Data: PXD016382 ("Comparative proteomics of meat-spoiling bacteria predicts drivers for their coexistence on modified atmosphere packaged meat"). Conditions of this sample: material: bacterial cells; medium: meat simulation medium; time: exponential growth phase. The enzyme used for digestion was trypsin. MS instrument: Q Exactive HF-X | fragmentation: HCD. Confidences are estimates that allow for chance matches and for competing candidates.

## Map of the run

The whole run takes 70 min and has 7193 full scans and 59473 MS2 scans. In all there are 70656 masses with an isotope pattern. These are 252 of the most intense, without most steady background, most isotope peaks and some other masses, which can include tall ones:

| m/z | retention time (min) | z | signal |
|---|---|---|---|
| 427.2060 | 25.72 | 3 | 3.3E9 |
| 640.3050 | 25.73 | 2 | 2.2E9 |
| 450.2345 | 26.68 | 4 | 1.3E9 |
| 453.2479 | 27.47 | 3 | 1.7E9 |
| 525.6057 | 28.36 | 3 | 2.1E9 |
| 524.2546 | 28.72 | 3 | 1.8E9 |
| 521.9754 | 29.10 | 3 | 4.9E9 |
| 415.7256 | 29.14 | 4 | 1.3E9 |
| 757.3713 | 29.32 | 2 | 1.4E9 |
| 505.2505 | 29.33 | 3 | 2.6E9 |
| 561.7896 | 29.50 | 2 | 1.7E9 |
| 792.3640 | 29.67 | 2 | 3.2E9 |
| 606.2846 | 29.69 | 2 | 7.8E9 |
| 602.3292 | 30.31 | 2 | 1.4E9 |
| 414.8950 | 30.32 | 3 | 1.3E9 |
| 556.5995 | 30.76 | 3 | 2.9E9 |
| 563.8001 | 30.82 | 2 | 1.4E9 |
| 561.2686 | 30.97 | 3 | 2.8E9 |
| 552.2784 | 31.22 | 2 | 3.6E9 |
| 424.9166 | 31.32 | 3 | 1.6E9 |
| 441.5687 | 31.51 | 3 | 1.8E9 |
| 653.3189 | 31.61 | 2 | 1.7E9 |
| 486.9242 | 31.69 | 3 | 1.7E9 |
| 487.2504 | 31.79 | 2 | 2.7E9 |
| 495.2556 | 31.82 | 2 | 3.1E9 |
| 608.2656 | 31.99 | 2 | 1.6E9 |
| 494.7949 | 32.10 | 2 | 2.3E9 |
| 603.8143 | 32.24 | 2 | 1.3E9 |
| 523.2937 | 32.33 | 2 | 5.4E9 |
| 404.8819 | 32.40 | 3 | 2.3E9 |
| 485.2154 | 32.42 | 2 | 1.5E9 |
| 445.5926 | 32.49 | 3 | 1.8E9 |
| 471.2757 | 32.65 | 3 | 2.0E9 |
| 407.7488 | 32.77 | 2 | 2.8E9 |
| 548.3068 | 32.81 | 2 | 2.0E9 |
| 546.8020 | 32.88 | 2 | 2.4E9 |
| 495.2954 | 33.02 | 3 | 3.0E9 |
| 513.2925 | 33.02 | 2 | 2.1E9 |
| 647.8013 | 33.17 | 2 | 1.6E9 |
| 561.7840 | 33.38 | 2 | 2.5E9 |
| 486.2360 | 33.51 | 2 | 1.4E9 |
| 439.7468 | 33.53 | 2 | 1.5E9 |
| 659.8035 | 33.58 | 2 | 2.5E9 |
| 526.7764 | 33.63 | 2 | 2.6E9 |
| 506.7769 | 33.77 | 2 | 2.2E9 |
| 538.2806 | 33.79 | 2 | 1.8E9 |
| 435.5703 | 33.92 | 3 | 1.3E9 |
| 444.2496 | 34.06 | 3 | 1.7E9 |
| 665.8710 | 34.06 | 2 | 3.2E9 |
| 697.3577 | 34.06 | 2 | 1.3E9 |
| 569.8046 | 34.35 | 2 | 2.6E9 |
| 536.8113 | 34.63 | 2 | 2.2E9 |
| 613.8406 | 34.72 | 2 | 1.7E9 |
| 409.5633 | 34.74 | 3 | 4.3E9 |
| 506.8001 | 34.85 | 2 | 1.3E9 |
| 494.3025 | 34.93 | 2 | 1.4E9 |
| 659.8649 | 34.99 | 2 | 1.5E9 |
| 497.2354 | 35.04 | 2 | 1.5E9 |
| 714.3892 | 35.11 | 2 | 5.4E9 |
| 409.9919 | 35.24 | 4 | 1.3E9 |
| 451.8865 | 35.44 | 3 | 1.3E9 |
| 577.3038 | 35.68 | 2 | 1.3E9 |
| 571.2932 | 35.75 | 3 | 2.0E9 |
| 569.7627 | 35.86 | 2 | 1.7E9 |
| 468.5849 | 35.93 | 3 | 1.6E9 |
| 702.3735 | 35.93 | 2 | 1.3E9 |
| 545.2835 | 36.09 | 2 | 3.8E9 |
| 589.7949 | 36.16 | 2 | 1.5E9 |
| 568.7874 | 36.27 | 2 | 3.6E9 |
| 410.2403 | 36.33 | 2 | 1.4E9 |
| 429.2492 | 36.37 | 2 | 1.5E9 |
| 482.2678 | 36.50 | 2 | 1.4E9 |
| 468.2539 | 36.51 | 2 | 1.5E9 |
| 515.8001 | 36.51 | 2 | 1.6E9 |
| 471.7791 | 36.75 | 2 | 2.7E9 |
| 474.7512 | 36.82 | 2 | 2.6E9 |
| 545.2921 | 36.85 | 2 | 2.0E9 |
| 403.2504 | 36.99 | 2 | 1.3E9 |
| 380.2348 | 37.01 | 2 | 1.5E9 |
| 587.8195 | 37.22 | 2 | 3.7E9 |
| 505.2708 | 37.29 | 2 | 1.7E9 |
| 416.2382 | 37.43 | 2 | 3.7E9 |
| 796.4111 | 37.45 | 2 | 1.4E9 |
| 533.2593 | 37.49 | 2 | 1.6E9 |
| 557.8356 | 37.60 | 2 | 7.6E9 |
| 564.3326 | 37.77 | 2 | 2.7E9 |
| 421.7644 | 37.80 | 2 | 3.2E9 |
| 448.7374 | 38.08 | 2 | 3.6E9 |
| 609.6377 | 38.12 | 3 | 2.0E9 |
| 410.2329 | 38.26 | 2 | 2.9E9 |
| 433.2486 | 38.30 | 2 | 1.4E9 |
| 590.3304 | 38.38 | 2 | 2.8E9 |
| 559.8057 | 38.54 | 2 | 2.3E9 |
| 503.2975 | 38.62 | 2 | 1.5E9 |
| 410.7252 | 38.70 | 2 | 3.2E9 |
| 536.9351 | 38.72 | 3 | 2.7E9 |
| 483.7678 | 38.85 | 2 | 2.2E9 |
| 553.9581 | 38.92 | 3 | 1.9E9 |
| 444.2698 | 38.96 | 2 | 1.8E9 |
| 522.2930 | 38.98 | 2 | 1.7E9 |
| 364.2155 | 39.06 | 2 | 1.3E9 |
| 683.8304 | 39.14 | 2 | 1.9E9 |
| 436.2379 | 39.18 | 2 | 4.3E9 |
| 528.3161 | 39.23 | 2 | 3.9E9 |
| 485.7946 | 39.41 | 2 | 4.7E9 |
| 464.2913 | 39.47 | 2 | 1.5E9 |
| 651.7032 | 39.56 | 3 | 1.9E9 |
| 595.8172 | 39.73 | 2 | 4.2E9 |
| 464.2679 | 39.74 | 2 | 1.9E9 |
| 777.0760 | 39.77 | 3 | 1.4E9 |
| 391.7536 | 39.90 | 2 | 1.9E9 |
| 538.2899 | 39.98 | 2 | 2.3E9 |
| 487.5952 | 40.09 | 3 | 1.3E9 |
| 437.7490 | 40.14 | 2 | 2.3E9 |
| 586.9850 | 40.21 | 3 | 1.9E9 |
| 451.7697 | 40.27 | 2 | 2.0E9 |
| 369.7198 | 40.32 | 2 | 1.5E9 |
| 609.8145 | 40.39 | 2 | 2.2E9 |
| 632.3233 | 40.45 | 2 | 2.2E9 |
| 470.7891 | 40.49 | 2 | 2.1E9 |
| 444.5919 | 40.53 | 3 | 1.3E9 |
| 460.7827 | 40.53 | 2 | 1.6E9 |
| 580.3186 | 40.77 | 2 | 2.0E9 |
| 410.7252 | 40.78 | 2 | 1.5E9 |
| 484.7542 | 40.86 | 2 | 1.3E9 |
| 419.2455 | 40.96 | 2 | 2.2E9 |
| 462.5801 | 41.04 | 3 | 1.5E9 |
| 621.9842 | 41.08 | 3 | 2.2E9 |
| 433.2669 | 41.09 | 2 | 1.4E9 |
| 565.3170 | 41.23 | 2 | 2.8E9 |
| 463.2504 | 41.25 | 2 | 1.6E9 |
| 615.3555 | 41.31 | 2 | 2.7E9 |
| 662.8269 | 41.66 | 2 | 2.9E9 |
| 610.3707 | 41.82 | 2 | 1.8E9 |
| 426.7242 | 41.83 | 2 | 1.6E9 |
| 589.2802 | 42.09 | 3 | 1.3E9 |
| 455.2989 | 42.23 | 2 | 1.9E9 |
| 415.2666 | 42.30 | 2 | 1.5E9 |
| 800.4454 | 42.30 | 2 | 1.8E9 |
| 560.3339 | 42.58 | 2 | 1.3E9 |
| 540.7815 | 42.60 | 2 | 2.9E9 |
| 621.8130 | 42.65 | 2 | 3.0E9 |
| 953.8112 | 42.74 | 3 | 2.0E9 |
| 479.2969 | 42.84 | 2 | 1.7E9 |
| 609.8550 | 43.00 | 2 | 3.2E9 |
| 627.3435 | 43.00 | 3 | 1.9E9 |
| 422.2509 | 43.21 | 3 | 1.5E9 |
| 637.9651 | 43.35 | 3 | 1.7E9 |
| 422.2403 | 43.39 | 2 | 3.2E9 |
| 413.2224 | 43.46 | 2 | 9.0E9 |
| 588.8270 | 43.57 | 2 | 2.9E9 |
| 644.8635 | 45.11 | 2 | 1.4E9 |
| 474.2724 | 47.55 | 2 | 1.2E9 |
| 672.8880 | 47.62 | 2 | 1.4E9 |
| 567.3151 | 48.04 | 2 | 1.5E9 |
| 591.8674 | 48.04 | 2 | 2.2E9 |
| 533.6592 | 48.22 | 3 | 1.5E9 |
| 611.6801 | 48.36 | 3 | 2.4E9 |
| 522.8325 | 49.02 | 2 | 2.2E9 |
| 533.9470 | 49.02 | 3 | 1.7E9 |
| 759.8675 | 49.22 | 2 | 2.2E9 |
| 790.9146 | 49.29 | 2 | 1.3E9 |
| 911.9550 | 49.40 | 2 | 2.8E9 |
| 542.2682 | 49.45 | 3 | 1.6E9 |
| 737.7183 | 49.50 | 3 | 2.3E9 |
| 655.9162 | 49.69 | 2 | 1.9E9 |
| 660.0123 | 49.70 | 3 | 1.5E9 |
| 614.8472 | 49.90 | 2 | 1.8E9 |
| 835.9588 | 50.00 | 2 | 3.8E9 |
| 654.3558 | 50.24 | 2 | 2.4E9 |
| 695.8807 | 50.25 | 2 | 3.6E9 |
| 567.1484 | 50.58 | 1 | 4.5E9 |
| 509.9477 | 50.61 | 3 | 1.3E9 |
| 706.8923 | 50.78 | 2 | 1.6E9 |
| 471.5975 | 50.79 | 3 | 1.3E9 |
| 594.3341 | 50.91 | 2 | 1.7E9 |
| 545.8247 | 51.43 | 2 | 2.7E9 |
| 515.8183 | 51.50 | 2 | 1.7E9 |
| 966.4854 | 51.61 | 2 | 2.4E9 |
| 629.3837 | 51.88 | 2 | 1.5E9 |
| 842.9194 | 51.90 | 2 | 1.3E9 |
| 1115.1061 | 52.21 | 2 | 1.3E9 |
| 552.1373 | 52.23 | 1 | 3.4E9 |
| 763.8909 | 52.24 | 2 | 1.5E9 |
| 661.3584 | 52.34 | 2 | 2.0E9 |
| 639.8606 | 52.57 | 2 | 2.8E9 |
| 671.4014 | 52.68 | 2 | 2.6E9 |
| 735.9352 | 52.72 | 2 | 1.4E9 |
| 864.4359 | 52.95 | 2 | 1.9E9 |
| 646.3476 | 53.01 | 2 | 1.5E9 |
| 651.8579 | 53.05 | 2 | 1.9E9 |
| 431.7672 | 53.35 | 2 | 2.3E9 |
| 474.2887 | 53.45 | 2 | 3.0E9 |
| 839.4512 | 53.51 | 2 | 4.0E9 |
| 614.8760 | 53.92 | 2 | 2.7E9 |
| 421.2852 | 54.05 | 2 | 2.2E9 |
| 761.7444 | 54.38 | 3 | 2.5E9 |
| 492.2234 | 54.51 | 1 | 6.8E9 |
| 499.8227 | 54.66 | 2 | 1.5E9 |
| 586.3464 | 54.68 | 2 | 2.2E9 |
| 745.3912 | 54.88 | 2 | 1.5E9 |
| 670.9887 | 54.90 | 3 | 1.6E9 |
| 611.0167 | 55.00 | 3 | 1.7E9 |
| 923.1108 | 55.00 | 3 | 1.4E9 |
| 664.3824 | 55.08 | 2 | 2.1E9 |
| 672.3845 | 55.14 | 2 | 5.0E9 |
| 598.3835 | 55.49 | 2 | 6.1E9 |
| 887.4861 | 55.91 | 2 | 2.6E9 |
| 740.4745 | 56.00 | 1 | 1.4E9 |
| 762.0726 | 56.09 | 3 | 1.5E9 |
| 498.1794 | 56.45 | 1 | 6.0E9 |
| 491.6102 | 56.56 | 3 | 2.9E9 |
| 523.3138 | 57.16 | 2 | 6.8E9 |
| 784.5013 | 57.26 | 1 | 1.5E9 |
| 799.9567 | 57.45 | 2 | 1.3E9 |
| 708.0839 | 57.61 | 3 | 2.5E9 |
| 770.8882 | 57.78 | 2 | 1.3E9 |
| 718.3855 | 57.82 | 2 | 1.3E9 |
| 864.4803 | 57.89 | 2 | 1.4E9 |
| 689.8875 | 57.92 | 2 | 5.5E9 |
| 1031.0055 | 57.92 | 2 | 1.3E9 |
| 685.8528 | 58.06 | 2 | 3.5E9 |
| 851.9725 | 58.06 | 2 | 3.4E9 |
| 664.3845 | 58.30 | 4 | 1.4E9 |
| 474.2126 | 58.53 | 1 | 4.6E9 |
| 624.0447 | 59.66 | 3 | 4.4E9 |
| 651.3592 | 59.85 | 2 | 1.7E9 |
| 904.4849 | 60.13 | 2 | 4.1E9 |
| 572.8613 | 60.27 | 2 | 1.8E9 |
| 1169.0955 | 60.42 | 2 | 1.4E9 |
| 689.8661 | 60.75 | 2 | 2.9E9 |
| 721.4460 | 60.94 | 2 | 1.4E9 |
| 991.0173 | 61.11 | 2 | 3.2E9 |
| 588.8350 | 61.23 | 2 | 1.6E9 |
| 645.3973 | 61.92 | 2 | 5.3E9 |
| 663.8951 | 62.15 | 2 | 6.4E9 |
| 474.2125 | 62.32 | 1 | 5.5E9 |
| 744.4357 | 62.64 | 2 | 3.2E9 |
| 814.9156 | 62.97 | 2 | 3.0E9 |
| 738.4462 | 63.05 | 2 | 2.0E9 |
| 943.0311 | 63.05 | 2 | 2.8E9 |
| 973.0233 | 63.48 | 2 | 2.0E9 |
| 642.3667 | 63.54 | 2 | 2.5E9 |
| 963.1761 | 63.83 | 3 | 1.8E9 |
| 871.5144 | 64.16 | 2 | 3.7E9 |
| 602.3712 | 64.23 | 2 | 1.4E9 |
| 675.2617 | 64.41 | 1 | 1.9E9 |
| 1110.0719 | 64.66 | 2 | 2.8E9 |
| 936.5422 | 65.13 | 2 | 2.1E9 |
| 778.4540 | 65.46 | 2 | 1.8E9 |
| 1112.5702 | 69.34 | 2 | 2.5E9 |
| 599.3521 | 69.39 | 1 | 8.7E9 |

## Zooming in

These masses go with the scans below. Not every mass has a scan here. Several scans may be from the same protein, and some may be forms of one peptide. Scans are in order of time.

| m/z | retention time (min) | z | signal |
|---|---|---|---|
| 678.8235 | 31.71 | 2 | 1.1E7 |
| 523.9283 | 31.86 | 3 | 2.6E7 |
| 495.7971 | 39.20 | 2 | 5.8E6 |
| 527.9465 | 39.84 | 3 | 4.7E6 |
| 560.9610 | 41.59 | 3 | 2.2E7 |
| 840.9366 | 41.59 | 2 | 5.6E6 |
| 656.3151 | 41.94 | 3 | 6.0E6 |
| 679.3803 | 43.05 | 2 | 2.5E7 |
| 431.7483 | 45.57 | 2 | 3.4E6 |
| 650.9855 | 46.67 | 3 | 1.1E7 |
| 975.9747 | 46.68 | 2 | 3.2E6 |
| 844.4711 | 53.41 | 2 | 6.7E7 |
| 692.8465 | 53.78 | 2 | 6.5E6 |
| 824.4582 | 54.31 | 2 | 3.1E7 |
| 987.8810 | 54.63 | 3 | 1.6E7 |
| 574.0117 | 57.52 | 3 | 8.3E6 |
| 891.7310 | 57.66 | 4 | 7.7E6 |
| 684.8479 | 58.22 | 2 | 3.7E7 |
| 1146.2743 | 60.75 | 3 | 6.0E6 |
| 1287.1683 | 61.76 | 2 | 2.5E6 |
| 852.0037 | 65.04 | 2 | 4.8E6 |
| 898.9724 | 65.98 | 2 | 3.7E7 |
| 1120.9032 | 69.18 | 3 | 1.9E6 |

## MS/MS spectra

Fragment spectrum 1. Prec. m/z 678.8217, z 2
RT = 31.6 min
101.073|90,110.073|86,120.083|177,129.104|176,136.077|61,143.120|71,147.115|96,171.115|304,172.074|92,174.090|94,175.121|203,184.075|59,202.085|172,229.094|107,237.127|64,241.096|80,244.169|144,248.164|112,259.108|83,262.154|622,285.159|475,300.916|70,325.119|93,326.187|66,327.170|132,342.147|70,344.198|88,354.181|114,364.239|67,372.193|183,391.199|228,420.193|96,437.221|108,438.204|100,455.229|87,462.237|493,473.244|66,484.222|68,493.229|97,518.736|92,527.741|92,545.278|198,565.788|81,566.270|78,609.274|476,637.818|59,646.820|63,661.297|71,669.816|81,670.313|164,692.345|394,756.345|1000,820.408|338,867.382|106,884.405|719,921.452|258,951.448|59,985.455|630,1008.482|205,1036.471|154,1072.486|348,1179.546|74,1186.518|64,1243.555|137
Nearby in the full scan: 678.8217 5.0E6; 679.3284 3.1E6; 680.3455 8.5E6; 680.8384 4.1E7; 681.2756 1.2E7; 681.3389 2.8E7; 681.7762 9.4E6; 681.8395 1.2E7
Leading candidate: LGNSTQFM(+15.99)AESR
Match confidence: 99%
Competing matches: none in contention
Ions assigned:
101.073 → immonium Q
120.083 → immonium F
143.120 → a2+
171.115 → b2+
172.074 → GN internal
174.090 → NS-CO internal
175.121 → y1+
184.075 → NS-H2O internal
202.085 → NS internal
241.096 → GNS-H2O internal
259.108 → GNS internal
262.154 → y2+
285.159 → b3+
344.198 → a4+
354.181 → b4-H2O+
372.193 → b4+
391.199 → y3+
455.229 → b5-H2O+
462.237 → y4+
473.244 → b5+
484.222 → y8-H2O++
493.229 → y8++
527.741 → y9-H2O++
545.278 → y5-CH4SO+
609.274 → y5+
646.820 → p-CH4SO++
669.816 → p-H2O++
670.313 → p-NH3++
692.345 → y6-CH4SO+
756.345 → y6+
820.408 → y7-CH4SO+
867.382 → y7-NH3+
884.405 → y7+
921.452 → y8-CH4SO+
985.455 → y8+
1008.482 → y9-CH4SO+
1072.486 → y9+
1243.555 → y11+

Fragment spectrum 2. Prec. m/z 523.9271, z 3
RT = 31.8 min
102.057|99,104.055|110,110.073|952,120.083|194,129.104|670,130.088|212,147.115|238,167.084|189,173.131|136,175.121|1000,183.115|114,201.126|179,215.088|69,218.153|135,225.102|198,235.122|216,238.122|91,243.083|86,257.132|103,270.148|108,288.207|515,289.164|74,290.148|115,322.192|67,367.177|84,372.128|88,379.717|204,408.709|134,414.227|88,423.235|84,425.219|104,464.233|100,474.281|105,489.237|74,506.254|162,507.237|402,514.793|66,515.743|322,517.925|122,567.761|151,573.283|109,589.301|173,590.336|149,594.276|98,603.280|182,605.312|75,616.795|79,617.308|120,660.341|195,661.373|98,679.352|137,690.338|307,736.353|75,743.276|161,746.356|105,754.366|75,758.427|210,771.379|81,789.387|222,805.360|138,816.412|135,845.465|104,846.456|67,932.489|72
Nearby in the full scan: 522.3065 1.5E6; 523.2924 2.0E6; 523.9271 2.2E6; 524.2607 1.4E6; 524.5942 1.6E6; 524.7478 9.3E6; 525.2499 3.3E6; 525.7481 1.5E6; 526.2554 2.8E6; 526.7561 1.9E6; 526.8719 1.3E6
Leading candidate: HSLSPTMHNEAFAK
Match confidence: 99%
Competing matches: none in contention
Ions assigned:
102.057 → immonium E
104.055 → immonium M
110.073 → immonium H
120.083 → immonium F
129.104 → y1-H2O+
130.088 → y1-NH3+
147.115 → y1+
183.115 → y3++
201.126 → y2-NH3+
218.153 → y2+
225.102 → b2+
408.709 → y7++
425.219 → b4+
517.925 → p-H2O+++
567.761 → b10++
573.283 → y10++
594.276 → b11-H2O++
603.280 → b11++
605.312 → b6-H2O+
616.795 → y11++
679.352 → y6+
736.353 → b7-H2O+
754.366 → b7+
816.412 → y7+
Likely co-fragmented peptide: LSSPATLNSR (2+, m/z 523.29): y1+ 175.121, y5+ 590.336, y6+ 661.373, y7+ 758.427, y8+ 845.465, y9+ 932.489

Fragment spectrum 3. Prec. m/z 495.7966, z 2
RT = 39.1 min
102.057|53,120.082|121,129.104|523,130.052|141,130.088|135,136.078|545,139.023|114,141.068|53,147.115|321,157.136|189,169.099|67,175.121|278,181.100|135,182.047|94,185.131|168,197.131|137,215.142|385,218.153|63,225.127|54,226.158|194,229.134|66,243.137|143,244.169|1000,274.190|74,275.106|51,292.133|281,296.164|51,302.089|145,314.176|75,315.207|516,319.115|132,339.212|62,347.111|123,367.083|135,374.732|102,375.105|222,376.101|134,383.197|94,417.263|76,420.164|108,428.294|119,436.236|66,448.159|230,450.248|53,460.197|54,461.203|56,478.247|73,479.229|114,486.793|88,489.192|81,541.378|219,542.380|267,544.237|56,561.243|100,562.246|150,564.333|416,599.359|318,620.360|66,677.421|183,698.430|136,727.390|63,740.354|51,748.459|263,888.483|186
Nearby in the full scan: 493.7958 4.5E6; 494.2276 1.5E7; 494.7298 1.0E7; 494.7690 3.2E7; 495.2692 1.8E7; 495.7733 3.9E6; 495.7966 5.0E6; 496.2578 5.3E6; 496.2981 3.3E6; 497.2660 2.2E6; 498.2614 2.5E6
Leading candidate: ELAIFNRK
Match confidence: 99%
Competing matches: none in contention
Ions assigned:
102.057 → a1+
120.082 → immonium F
129.104 → y1-H2O+
130.088 → y1-NH3+
147.115 → y1+
215.142 → a2+
225.127 → b2-H2O+
243.137 → b2+
296.164 → b3-H2O+
314.176 → b3+
339.212 → y5++
374.732 → y6++
417.263 → y3+
486.793 → p-H2O++
564.333 → y4+
677.421 → y5+
748.459 → y6+

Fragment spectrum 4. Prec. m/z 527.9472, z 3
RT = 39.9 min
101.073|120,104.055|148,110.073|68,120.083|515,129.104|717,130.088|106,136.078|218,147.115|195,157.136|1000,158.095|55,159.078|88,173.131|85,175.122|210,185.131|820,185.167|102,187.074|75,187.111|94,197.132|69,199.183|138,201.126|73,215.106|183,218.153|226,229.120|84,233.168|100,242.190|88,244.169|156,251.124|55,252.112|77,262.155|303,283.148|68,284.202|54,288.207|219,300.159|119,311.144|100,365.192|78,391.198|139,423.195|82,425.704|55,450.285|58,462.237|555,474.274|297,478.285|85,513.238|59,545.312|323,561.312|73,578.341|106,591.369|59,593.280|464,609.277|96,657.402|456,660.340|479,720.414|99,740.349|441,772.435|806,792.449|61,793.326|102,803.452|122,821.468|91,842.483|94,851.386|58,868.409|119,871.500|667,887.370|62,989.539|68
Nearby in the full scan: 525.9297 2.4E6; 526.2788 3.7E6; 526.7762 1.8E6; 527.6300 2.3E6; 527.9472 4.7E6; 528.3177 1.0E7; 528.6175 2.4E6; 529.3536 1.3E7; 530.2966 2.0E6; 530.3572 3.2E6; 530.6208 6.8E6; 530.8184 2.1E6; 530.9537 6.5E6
Compared with scan 1, this peptide measures about 225.19 Da heavier. The peaks in common include that scan's y1+, y2+, y3+ and y4+.
Leading candidate: IKLGNSTQFMAESR
Match confidence: 99%
Competing matches: none in contention
Ions assigned:
101.073 → immonium Q
104.055 → immonium M
120.083 → immonium F
158.095 → y1-NH3+
175.122 → y1+
242.190 → b2+
262.155 → y2+
391.198 → y3+
425.704 → y7-H2O++
462.237 → y4+
593.280 → y5+
740.349 → y6+
842.483 → b8+
851.386 → y7-NH3+
868.409 → y7+
Likely co-fragmented peptide: IINHLETVDAGEIR (3+, m/z 527.29): y2+ 288.207, y4+ 474.274, b4+ 478.285, y5+ 545.312, b5+ 591.369, y6+ 660.340, b6+ 720.414

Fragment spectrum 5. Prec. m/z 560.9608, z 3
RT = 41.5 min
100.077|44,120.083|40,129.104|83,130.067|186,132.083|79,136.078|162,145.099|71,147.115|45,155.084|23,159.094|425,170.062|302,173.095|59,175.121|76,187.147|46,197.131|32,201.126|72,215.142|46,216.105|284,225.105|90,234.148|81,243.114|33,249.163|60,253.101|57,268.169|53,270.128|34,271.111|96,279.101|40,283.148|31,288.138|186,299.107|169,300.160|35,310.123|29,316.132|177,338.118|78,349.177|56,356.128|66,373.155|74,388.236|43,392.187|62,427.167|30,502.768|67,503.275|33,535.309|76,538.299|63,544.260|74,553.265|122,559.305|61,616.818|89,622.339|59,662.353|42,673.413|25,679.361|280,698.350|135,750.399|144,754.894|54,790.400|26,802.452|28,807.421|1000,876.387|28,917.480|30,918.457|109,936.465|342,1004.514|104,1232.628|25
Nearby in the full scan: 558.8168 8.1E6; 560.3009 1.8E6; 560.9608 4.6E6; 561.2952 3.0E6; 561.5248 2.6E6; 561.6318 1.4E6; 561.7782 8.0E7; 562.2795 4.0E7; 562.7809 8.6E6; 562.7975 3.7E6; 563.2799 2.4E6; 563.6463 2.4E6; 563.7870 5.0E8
Leading candidate: ATLYDISDEEQLRK
Match confidence: 90%
Competing matches: none in contention
Ions assigned:
129.104 → y1-H2O+
136.078 → immonium Y
145.099 → a2+
147.115 → y1+
155.084 → b2-H2O+
173.095 → b2+
268.169 → b3-H2O+
559.305 → y9++
616.818 → y10++
673.413 → y5+
698.350 → y11++
754.894 → y12++
802.452 → y6+
917.480 → y7+
1004.514 → y8+
1232.628 → y10+
Likely co-fragmented peptide: WEGAGSFNVR (2+, m/z 561.78): y1+ 175.121, b2+ 316.132, b3+ 373.155, y3+ 388.236, y4+ 535.309, y5+ 622.339, y6+ 679.361, y7+ 750.399, y8+ 807.421, y9+ 936.465

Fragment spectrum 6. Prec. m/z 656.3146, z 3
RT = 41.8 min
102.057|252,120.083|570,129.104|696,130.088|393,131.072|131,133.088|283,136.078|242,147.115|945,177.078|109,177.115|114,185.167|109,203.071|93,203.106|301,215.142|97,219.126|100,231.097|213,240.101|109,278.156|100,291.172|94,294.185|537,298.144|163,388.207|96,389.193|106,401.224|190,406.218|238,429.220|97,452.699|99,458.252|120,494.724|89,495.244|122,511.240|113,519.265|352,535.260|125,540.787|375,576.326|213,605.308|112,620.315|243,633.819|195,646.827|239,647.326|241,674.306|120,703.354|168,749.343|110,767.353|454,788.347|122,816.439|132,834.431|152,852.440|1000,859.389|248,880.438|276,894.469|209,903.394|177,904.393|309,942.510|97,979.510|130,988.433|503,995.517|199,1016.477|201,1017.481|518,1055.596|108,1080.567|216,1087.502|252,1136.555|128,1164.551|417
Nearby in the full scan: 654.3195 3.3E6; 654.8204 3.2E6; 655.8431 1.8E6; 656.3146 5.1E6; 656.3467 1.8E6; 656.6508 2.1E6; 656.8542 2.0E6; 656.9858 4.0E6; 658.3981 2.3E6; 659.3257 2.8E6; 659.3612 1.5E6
Leading candidate: MLHEYNAEVIM(+15.99)TPMGSK
Match confidence: 98%
Competing matches: none in contention
Ions assigned:
102.057 → immonium E
129.104 → y1-H2O+
130.088 → y1-NH3+
136.078 → immonium Y
147.115 → y1+
291.172 → y3+
494.724 → b8++
511.240 → b4+
519.265 → y5+
620.315 → y6+
647.326 → y12++
674.306 → b5+
703.354 → y7-CH4SO+
749.343 → y7-H2O+
767.353 → y7+
788.347 → b6+
816.439 → y8-CH4SO+
859.389 → b7+
880.438 → y8+
979.510 → y9+
988.433 → b8+
1087.502 → b9+

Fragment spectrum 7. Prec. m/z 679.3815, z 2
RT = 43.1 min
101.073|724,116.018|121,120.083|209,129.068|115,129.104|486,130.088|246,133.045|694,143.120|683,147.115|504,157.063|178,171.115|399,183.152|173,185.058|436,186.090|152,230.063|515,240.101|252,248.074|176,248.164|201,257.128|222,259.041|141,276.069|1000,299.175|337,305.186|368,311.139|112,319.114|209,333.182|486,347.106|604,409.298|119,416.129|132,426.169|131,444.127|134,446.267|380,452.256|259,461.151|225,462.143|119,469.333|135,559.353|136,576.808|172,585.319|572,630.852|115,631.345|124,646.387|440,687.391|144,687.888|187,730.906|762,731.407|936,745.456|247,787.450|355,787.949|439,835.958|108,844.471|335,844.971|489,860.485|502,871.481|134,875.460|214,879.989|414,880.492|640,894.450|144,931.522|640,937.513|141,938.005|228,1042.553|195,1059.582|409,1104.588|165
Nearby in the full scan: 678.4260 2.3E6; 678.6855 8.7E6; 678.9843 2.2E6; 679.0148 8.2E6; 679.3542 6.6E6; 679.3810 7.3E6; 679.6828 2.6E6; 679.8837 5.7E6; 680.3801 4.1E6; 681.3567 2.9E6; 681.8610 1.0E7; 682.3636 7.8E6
Leading candidate: GLQQADVSIIGEK
Match confidence: 99%
Competing matches: none in contention
Ions assigned:
101.073 → immonium Q
129.104 → y1-H2O+
130.088 → y1-NH3+
143.120 → a2+
147.115 → y1+
171.115 → b2+
299.175 → b3+
333.182 → y3+
446.267 → y4+
559.353 → y5+
585.319 → y11-H2O++
646.387 → y6+
745.456 → y7+
860.485 → y8+
931.522 → y9+
1042.553 → y10-NH3+
1059.582 → y10+
Likely co-fragmented peptide: C(+57.02)DANISLRPIGQEQFGTK (3+, m/z 678.68): y2+ 248.164, b2+ 276.069, y3+ 305.186, b3+ 347.106, y4+ 452.256, b4+ 461.151, y8+ 894.450, y10+ 1104.588

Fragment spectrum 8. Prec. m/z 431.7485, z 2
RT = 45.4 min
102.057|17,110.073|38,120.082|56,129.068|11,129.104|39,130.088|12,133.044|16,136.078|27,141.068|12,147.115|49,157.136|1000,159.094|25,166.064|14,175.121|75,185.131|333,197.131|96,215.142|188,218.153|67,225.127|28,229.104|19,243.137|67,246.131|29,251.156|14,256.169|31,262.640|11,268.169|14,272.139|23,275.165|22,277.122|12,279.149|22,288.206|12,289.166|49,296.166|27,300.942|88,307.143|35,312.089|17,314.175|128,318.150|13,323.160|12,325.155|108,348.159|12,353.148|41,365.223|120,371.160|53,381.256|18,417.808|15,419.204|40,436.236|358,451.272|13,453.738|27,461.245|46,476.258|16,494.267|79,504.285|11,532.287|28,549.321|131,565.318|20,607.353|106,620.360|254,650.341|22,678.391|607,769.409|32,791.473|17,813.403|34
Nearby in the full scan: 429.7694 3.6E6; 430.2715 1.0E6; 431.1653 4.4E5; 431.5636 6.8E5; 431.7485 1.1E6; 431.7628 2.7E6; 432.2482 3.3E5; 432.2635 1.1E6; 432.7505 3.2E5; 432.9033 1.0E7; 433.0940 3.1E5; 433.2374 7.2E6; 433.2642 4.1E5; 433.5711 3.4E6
Against scan 3, the neutral mass is about 128.10 Da lighter. Shared peaks include that scan's b2+ and b3+. Moved by the same mass, divided by the ion's charge: scan 3's y3+ to 289.166 (y2+ here), y4+ to 436.236 (y3+ here), y5+ to 549.321 (y4+ here), y5++ to 275.165 (y4++ here), y6+ to 620.360 (y5+ here).
Leading candidate: ELAIFNR
Match confidence: 95%
Competing matches: none in contention
Ions assigned:
102.057 → a1+
120.082 → immonium F
175.121 → y1+
215.142 → a2+
225.127 → b2-H2O+
243.137 → b2+
272.139 → y2-NH3+
275.165 → y4++
289.166 → y2+
296.166 → b3-H2O+
314.175 → b3+
436.236 → y3+
549.321 → y4+
620.360 → y5+
Likely co-fragmented peptide: AIALEFAK (2+, m/z 431.76): y1+ 147.115, b2+ 185.131, y2+ 218.153, b3+ 256.169, y3+ 365.223, y4+ 494.267, y5+ 607.353, y6+ 678.391, y7+ 791.473

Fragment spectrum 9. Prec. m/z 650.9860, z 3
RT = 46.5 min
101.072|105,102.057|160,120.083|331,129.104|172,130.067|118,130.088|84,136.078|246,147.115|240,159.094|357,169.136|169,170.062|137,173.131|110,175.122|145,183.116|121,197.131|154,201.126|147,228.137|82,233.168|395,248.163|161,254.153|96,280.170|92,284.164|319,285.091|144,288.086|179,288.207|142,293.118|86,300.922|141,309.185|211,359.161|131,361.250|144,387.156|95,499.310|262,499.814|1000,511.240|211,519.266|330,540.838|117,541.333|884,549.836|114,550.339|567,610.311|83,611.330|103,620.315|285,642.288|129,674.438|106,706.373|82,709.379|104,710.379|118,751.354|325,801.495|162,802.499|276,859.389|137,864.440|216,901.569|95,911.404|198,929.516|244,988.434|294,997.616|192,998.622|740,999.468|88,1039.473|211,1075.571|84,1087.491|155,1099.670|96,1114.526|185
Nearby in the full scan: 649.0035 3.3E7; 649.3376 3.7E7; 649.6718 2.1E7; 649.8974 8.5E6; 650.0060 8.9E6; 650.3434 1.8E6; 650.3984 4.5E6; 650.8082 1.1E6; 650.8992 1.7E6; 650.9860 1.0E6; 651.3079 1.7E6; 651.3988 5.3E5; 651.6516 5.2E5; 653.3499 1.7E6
Relative to scan 6, the neutral mass is about 15.99 Da lighter. The peaks in common include that scan's b4+, b7+, b8+, b9+, y1+, y5+ and y6+. Moved by the same mass: scan 6's y7+ to 751.354, y8+ to 864.440.
Leading candidate: MLHEYNAEVIMTPMGSK
Match confidence: 99%
Competing matches: none in contention
Ions assigned:
102.057 → immonium E
129.104 → y1-H2O+
130.088 → y1-NH3+
136.078 → immonium Y
147.115 → y1+
511.240 → b4+
519.266 → y5+
620.315 → y6+
751.354 → y7+
859.389 → b7+
864.440 → y8+
988.434 → b8+
1087.491 → b9+

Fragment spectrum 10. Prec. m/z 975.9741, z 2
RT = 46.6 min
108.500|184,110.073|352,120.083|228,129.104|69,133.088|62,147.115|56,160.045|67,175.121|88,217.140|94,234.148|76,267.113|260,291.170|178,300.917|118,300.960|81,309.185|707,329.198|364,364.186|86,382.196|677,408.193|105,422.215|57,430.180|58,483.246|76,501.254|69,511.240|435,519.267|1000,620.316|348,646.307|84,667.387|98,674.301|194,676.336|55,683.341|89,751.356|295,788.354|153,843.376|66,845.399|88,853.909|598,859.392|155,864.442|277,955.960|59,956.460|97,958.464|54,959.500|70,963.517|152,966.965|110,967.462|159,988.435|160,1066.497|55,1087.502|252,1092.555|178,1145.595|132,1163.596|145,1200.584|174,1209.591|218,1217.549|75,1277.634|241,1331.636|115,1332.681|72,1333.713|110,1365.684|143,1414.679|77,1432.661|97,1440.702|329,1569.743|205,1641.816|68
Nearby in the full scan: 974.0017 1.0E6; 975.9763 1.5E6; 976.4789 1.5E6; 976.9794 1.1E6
The same neutral mass as scan 9, in a different charge state and at about the same time. Shared peaks include that scan's b7+, b8+, b9+, y1+, y5+, y6+, y7+ and y8+.
Leading candidate: MLHEYNAEVIMTPMGSK
Match confidence: 99%
Competing matches: none in contention
Ions assigned:
110.073 → immonium H
129.104 → y1-H2O+
147.115 → y1+
217.140 → a2+
234.148 → y2+
267.113 → HE internal
291.170 → y3+
364.186 → b3-H2O+
382.196 → b3+
422.215 → y4+
430.180 → HEY internal
483.246 → a4+
501.254 → y5-H2O+
511.240 → b4+
519.267 → y5+
620.316 → y6+
646.307 → a5+
674.301 → b5+
751.356 → y7+
788.354 → b6+
845.399 → y15-NH3++
853.909 → y15++
859.392 → b7+
864.442 → y8+
963.517 → y9+
966.965 → p-H2O++
967.462 → p-NH3++
988.435 → b8+
1087.502 → b9+
1092.555 → y10+
1145.595 → y11-H2O+
1163.596 → y11+
1200.584 → b10+
1277.634 → y12+
1331.636 → b11+
1414.679 → b12-H2O+
1432.661 → b12+
1440.702 → y13+
1569.743 → y14+

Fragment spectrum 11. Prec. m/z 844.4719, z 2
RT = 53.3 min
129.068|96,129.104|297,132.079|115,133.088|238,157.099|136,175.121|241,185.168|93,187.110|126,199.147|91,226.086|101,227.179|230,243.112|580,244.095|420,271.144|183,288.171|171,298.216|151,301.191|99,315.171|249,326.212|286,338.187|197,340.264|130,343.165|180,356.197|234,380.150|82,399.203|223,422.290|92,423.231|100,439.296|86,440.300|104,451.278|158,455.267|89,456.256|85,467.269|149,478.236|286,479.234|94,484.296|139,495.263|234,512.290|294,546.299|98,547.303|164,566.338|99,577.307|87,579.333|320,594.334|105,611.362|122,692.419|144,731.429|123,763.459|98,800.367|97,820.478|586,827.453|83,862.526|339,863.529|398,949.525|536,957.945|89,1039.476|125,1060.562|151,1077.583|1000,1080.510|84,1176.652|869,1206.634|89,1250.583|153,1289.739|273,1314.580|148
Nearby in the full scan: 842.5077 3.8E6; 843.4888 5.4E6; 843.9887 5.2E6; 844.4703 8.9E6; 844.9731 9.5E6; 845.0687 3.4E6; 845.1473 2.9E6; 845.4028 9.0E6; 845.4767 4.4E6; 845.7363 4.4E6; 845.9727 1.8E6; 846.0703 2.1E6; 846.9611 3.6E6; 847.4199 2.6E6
Leading candidate: GVNQLVQEGAIQLYR
Match confidence: 99%
Competing matches: none in contention
Ions assigned:
129.068 → GA internal
129.104 → a2+
157.099 → b2+
175.121 → y1+
243.112 → NQ internal
271.144 → b3+
338.187 → y2+
356.197 → NQL internal
399.203 → b4+
455.267 → VNQL internal
484.296 → a5+
495.263 → b5-NH3+
512.290 → b5+
579.333 → y4+
594.334 → b6-NH3+
611.362 → b6+
692.419 → y5+
763.459 → y6+
820.478 → y7+
949.525 → y8+
1060.562 → y9-NH3+
1077.583 → y9+
1176.652 → y10+
1289.739 → y11+

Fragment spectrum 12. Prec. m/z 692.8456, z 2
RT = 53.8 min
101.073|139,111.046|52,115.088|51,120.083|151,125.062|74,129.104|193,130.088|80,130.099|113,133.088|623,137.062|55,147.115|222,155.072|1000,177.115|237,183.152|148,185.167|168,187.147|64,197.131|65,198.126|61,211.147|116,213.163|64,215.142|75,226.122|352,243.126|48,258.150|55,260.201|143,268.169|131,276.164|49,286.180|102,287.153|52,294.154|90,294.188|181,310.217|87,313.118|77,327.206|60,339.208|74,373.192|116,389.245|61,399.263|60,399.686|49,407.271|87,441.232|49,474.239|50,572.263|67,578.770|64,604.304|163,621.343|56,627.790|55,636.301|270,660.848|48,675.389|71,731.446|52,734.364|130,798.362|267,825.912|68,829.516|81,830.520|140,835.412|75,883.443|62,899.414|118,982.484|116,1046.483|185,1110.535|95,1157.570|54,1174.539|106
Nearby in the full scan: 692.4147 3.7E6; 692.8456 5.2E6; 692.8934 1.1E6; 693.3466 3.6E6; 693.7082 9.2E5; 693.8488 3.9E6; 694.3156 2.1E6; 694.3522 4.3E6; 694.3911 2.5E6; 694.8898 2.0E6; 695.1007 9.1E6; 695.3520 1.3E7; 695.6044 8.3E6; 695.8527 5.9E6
Leading candidate: LPQFTPEMFM(+15.99)K
Match confidence: 95%
Competing matches: none in contention
Ions assigned:
101.073 → immonium Q
120.083 → immonium F
129.104 → y1-H2O+
130.088 → y1-NH3+
147.115 → y1+
183.152 → a2+
211.147 → b2+
294.154 → y2+
339.208 → b3+
373.192 → PQF internal
399.686 → y6++
474.239 → PQFT internal
572.263 → y4+
578.770 → y9-H2O++
604.304 → y10-CH4SO++
627.790 → y10-NH3++
636.301 → y10++
660.848 → p-CH4SO++
734.364 → y6-CH4SO+
798.362 → y6+
835.412 → y7-CH4SO+
899.414 → y7+
982.484 → y8-CH4SO+
1046.483 → y8+
1174.539 → y9+

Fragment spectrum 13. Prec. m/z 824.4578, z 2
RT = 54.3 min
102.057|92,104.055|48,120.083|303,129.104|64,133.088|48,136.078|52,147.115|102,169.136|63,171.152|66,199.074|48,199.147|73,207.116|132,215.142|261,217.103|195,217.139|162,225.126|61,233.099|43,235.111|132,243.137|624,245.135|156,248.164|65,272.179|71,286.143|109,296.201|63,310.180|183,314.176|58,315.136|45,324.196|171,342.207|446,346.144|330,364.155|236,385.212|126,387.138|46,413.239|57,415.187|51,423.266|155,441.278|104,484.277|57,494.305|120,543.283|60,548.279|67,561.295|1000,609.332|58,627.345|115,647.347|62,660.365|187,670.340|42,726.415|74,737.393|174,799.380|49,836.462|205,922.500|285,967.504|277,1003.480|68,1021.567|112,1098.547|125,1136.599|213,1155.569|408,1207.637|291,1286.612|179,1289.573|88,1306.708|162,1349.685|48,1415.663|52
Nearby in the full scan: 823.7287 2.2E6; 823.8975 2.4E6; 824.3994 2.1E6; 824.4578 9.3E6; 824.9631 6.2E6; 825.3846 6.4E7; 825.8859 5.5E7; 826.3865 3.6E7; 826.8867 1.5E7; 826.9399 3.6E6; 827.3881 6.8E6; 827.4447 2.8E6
Leading candidate: ELVVADVVYVPSETK
Match confidence: 99%
Competing matches: none in contention
Ions assigned:
102.057 → a1+
129.104 → y1-H2O+
136.078 → immonium Y
147.115 → y1+
171.152 → VV-CO internal
199.147 → VV internal
215.142 → a2+
225.126 → b2-H2O+
243.137 → b2+
248.164 → y2+
286.143 → VAD internal
314.176 → DVV internal
324.196 → b3-H2O+
342.207 → b3+
385.212 → VVAD internal
415.187 → PSET internal
423.266 → b4-H2O+
441.278 → b4+
494.305 → b5-H2O+
543.283 → y5-H2O+
561.295 → y5+
609.332 → b6-H2O+
627.345 → b6+
660.365 → y6+
726.415 → b7+
922.500 → y8+
1021.567 → y9+
1136.599 → y10+
1207.637 → y11+
1306.708 → y12+
Likely co-fragmented peptide: FSEMGMMVNEAIYK (2+, m/z 825.39): b2+ 235.111, y2+ 310.180, b3+ 364.155, y6+ 737.393, y7+ 836.462, y8+ 967.504, y9+ 1098.547, y10+ 1155.569, y11+ 1286.612, y12+ 1415.663

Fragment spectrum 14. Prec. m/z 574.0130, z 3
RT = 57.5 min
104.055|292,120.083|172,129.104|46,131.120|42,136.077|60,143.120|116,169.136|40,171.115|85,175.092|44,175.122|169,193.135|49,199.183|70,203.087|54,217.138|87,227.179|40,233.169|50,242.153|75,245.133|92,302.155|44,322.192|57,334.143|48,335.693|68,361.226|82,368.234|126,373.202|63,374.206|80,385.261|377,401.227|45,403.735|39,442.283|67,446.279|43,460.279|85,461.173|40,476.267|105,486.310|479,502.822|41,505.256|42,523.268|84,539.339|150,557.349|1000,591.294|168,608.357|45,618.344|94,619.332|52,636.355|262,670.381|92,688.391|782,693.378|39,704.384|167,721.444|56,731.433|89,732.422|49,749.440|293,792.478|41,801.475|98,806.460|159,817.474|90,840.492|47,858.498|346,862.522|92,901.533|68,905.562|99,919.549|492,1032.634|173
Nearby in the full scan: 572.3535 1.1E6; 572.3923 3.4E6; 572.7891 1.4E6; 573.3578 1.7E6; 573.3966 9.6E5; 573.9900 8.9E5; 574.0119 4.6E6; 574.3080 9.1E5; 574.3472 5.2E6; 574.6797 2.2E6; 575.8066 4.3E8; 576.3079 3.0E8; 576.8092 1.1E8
Leading candidate: LNGHTILIGLMATPIR
Match confidence: 99%
Competing matches: none in contention
Ions assigned:
104.055 → immonium M
143.120 → IG-CO internal
171.115 → IG internal
175.092 → MA-CO internal
175.122 → y1+
193.135 → y3++
199.183 → IL-CO internal
203.087 → MA internal
217.138 → LM-CO internal
227.179 → IL internal
245.133 → LM internal
302.155 → GLM internal
335.693 → y6-H2O++
368.234 → y3-NH3+
385.261 → y3+
460.279 → b9++
486.310 → y4+
505.256 → b5-H2O+
523.268 → b5+
539.339 → y5-H2O+
557.349 → y5+
608.357 → a6+
618.344 → b6-H2O+
619.332 → b6-NH3+
636.355 → b6+
670.381 → y6-H2O+
688.391 → y6+
721.444 → a7+
731.433 → b7-H2O+
749.440 → b7+
801.475 → y7+
840.492 → y8-H2O+
858.498 → y8+
862.522 → b8+
901.533 → b9-H2O+
919.549 → b9+
1032.634 → b10+

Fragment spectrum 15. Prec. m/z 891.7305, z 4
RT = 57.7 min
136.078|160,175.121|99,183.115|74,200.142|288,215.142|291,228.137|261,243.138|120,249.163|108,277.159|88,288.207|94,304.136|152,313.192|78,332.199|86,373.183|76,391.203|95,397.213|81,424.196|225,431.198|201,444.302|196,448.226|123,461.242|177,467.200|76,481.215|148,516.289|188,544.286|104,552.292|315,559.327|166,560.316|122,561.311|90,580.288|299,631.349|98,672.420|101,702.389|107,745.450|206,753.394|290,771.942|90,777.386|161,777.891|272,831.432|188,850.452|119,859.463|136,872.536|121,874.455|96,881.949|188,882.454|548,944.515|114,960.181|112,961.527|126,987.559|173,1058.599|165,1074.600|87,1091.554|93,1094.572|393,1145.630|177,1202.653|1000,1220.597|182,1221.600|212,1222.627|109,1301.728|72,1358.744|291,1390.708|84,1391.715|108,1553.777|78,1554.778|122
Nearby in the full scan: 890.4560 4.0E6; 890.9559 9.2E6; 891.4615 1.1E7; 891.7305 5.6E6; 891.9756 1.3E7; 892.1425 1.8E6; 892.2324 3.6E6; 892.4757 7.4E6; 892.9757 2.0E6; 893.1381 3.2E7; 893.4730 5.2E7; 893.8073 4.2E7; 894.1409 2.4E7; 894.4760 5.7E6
Leading candidate: EIATSAIFTNATGVGMKPLQ(+0.98)EESLITDPTMLRK
Match confidence: 65%
Competing matches: EIATSAIFTNATGVGMKPLQEESLITDPTMLRK at M+1 10%
Ions assigned (best match):
183.115 → y4+++
200.142 → y3-NH3++
215.142 → a2+
243.138 → b2+
332.199 → AIF internal
397.213 → b4-H2O+
631.349 → y5-NH3+
702.389 → y12++
745.450 → y6+
831.432 → y14++
859.463 → y32++++
960.181 → y26+++
961.527 → y8+
1074.600 → y9+
1094.572 → y19++
1145.630 → y32+++
1220.597 → b12+
1221.600 → b12+ isotope

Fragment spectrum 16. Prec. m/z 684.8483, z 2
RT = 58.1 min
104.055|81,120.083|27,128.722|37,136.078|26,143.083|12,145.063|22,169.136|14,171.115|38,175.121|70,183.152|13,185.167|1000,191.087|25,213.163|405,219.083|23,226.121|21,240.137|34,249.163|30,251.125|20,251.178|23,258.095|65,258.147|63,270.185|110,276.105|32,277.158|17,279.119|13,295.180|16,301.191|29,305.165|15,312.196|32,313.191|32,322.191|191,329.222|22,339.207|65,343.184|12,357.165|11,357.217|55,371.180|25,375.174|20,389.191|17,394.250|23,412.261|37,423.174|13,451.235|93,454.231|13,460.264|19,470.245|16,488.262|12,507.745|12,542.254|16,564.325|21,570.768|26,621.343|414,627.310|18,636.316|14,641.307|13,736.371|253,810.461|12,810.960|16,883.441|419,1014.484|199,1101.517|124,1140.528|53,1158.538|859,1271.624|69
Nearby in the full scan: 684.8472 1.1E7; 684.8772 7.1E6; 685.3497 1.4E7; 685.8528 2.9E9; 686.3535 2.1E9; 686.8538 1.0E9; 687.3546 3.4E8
Leading candidate: LPQFTPEMFMK
Match confidence: 60%
Competing matches: none in contention
Ions assigned:
104.055 → immonium M
120.083 → immonium F
183.152 → a2+
339.207 → b3+
570.768 → y9-H2O++
1140.528 → y9-H2O+
1158.538 → y9+

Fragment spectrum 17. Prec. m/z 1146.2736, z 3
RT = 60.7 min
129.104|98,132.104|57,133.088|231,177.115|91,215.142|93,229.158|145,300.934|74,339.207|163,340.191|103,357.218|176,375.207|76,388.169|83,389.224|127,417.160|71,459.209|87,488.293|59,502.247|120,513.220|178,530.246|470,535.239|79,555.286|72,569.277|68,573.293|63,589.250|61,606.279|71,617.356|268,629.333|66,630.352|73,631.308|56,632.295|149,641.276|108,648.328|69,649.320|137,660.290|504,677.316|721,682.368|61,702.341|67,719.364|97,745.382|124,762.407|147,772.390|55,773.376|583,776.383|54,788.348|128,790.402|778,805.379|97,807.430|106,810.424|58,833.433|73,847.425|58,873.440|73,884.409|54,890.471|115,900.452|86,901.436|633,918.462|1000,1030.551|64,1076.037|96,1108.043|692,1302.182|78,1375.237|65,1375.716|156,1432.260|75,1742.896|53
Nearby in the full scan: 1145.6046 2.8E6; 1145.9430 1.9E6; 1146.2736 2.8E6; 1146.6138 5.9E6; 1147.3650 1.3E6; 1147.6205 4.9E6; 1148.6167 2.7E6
Leading candidate: unknown

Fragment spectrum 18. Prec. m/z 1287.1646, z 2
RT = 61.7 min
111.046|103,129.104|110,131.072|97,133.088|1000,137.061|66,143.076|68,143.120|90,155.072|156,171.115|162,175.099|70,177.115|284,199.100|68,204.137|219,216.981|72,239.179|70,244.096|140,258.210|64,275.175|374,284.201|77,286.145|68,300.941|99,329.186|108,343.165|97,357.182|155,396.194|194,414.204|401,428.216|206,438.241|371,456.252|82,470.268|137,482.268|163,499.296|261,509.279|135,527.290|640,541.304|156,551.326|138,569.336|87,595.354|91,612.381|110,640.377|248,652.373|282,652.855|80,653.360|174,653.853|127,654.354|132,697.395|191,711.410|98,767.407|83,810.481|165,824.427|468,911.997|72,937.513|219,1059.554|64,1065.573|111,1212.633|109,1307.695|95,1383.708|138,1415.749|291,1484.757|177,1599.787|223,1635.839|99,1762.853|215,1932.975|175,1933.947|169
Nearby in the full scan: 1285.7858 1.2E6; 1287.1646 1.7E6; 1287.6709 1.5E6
Leading candidate: AVAGDIIGLYDTGNFQIGDTLYAGK at M+1
Match confidence: 99%
Competing matches: none in contention
Ions assigned:
129.104 → y1-H2O+
143.120 → a2+
171.115 → b2+
204.137 → y2+
244.096 → AGD internal
275.175 → y3+
284.201 → IIG internal
286.145 → GDI internal
343.165 → VAGD internal
357.182 → AGDI internal
396.194 → b5-H2O+
414.204 → b5+
438.241 → y4+
499.296 → a6+
509.279 → b6-H2O+
527.290 → b6+
551.326 → y5+
612.381 → a7+
640.377 → b7+
652.373 → y6+
697.395 → b8+
767.407 → y7+
810.481 → b9+
824.427 → y8+
937.513 → y9+
1065.573 → y10+
1212.633 → y11+
1383.708 → y13+
1484.757 → y14+
1599.787 → y15+
1762.853 → y16+
1932.975 → y18+

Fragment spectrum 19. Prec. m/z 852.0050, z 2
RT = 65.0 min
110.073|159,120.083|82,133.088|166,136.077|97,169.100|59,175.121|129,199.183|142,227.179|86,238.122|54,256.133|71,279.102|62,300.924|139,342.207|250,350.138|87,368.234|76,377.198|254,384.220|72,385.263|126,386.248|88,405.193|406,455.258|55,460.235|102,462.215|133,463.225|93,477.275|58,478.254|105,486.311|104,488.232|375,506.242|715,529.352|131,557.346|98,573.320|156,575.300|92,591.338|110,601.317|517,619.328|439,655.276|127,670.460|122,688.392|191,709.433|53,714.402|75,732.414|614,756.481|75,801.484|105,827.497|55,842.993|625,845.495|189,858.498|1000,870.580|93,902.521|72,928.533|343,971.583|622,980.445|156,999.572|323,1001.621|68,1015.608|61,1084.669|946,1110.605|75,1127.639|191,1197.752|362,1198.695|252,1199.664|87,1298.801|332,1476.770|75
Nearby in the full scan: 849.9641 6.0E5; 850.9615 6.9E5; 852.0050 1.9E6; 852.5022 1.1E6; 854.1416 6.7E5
Leading candidate: LN(-17.03)GHTILIGLMATPIR
Match confidence: 35%
Competing matches: none in contention
Ions assigned:
110.073 → immonium H
175.121 → y1+
199.183 → IL-CO internal
227.179 → IL internal
368.234 → y3-NH3+
377.198 → a4+
385.263 → y3+
405.193 → b4+
486.311 → y4+
488.232 → b5-H2O+
506.242 → b5+
557.346 → y5+
601.317 → b6-H2O+
619.328 → b6+
688.392 → y6+
709.433 → y13-H2O++
714.402 → b7-H2O+
732.414 → b7+
842.993 → p-H2O++
845.495 → b8+
858.498 → y8+
902.521 → b9+
971.583 → y9+
1015.608 → b10+
1084.669 → y10+
1197.752 → y11+
1298.801 → y12+

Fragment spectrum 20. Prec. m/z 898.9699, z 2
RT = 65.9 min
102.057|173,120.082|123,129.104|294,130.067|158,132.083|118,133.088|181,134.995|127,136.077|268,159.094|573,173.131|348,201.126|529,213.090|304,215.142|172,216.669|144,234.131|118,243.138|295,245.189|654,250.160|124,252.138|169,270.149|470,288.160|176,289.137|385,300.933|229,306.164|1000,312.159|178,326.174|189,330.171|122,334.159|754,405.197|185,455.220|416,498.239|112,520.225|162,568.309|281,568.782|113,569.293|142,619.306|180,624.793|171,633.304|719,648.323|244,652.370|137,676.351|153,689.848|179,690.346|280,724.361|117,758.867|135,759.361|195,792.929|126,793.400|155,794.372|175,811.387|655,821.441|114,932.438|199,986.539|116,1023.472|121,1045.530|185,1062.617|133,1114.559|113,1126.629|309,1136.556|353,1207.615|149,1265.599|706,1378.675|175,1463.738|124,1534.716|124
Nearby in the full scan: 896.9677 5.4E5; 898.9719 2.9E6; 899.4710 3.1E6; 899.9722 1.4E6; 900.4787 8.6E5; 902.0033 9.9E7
Leading candidate: WFADKYPDIELSSLL
Match confidence: 99%
Competing matches: none in contention
Ions assigned:
102.057 → immonium E
120.082 → immonium F
136.077 → immonium Y
159.094 → immonium W
173.131 → LS-CO internal
201.126 → LS internal
213.090 → PD internal
215.142 → IE-CO internal
243.138 → IE internal
245.189 → y2+
270.149 → LSS-H2O internal
288.160 → LSS internal
306.164 → a2+
312.159 → ELS-H2O internal
326.174 → PDI internal
330.171 → ELS internal
334.159 → b2+
405.197 → b3+
455.220 → PDIE internal
520.225 → b4+
568.309 → PDIEL internal
568.782 → b9++
624.793 → b10-NH3++
633.304 → b10++
648.323 → b5+
689.848 → b11++
690.346 → b11++ isotope
724.361 → b12-H2O++
811.387 → b6+
1023.472 → b8+
1136.556 → b9+
1265.599 → b10+
1378.675 → b11+

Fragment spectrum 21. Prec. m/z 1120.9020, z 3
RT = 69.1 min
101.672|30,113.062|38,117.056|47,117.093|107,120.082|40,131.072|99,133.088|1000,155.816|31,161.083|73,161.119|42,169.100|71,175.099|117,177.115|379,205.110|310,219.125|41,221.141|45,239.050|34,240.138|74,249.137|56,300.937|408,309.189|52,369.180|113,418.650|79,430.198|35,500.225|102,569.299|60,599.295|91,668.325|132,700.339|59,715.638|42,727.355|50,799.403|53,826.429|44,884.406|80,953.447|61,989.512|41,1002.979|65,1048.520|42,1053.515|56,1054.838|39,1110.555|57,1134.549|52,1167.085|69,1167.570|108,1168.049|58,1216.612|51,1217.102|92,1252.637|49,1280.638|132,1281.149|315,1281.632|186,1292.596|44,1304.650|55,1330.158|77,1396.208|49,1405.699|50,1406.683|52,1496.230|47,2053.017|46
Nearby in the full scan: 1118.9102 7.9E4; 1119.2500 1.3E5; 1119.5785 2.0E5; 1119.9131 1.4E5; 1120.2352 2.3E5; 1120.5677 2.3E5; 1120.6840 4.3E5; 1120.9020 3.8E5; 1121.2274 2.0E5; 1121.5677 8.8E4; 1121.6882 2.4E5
Leading candidate: LSPAAEMVGAVNTIVNDDGVLTGHITDGTGFMR at M+2
Match confidence: 75%
Competing matches: LSPAAEMVGAVN(+0.98)TIVNDDGVLTGHITDGTGFMR at M+1 15%
Ions assigned (best match):
120.082 → immonium F
569.299 → b6+
668.325 → y6+
700.339 → b7+
799.403 → b8+
884.406 → y8+
953.447 → y18++
1002.979 → y19++
1053.515 → y31+++
1134.549 → y10+
1167.085 → y22++
1216.612 → y23++
1280.638 → y25++
1281.149 → y25++ isotope
1292.596 → y12+
1330.158 → y26++
1405.699 → y13+

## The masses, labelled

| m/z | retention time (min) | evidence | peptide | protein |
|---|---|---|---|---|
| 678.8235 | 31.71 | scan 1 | LGNSTQFM(+15.99)AESR | prfC |
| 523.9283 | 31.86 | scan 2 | HSLSPTMHNEAFAK | aroE |
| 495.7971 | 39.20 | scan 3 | ELAIFNRK | aroE |
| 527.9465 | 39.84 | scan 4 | IKLGNSTQFMAESR | prfC |
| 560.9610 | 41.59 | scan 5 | ATLYDISDEEQLRK | aroE |
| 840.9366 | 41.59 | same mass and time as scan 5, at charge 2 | ATLYDISDEEQLRK | aroE |
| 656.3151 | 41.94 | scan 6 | MLHEYNAEVIM(+15.99)TPMGSK | prfC |
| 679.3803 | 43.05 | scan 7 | GLQQADVSIIGEK | aroE |
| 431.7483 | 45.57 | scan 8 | ELAIFNR | aroE |
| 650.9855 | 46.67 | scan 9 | MLHEYNAEVIMTPMGSK | prfC |
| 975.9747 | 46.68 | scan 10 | MLHEYNAEVIMTPMGSK | prfC |
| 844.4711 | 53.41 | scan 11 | GVNQLVQEGAIQLYR | prfC |
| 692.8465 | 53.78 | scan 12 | LPQFTPEMFM(+15.99)K | prfC |
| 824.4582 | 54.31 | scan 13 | ELVVADVVYVPSETK | aroE |
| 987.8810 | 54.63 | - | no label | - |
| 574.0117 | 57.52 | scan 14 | LNGHTILIGLMATPIR | aroE |
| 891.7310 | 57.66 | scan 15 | EIATSAIFTNATGVGMKPLQ(+0.98)EESLITDPTMLRK (uncertain) | aroE, if the peptide is right |
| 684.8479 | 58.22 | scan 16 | LPQFTPEMFMK (uncertain) | prfC, if the peptide is right |
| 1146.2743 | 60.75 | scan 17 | no label | - |
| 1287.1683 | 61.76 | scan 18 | AVAGDIIGLYDTGNFQIGDTLYAGK at M+1 | prfC |
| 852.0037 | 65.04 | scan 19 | LN(-17.03)GHTILIGLMATPIR (only a guess) | aroE, if the peptide is right |
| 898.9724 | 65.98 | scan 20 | WFADKYPDIELSSLL | prfC |
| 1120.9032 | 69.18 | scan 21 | LSPAAEMVGAVNTIVNDDGVLTGHITDGTGFMR at M+2 (uncertain) | aroE |

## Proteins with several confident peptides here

- Scans 1, 4, 6, 9, 10, 11, 12, 18 and 20: 7 peptides of Peptide chain release factor 3 (prfC, A0A2R7ZZD4). These scans cover residues 340-353, 359-383, 391-401, 416-430, 454-470 and 511-525 of its 525 residues. Scan 16 may belong here too.
- Scans 2, 3, 5, 7, 8, 13, 14 and 21: 8 peptides of Shikimate dehydrogenase (NADP(+)) (aroE, A0A7Z8G3W0). These scans cover residues 5-34, 83-128, 152-159, 181-194 and 228-242 of its 288 residues. Scans 15 and 19 may belong here too.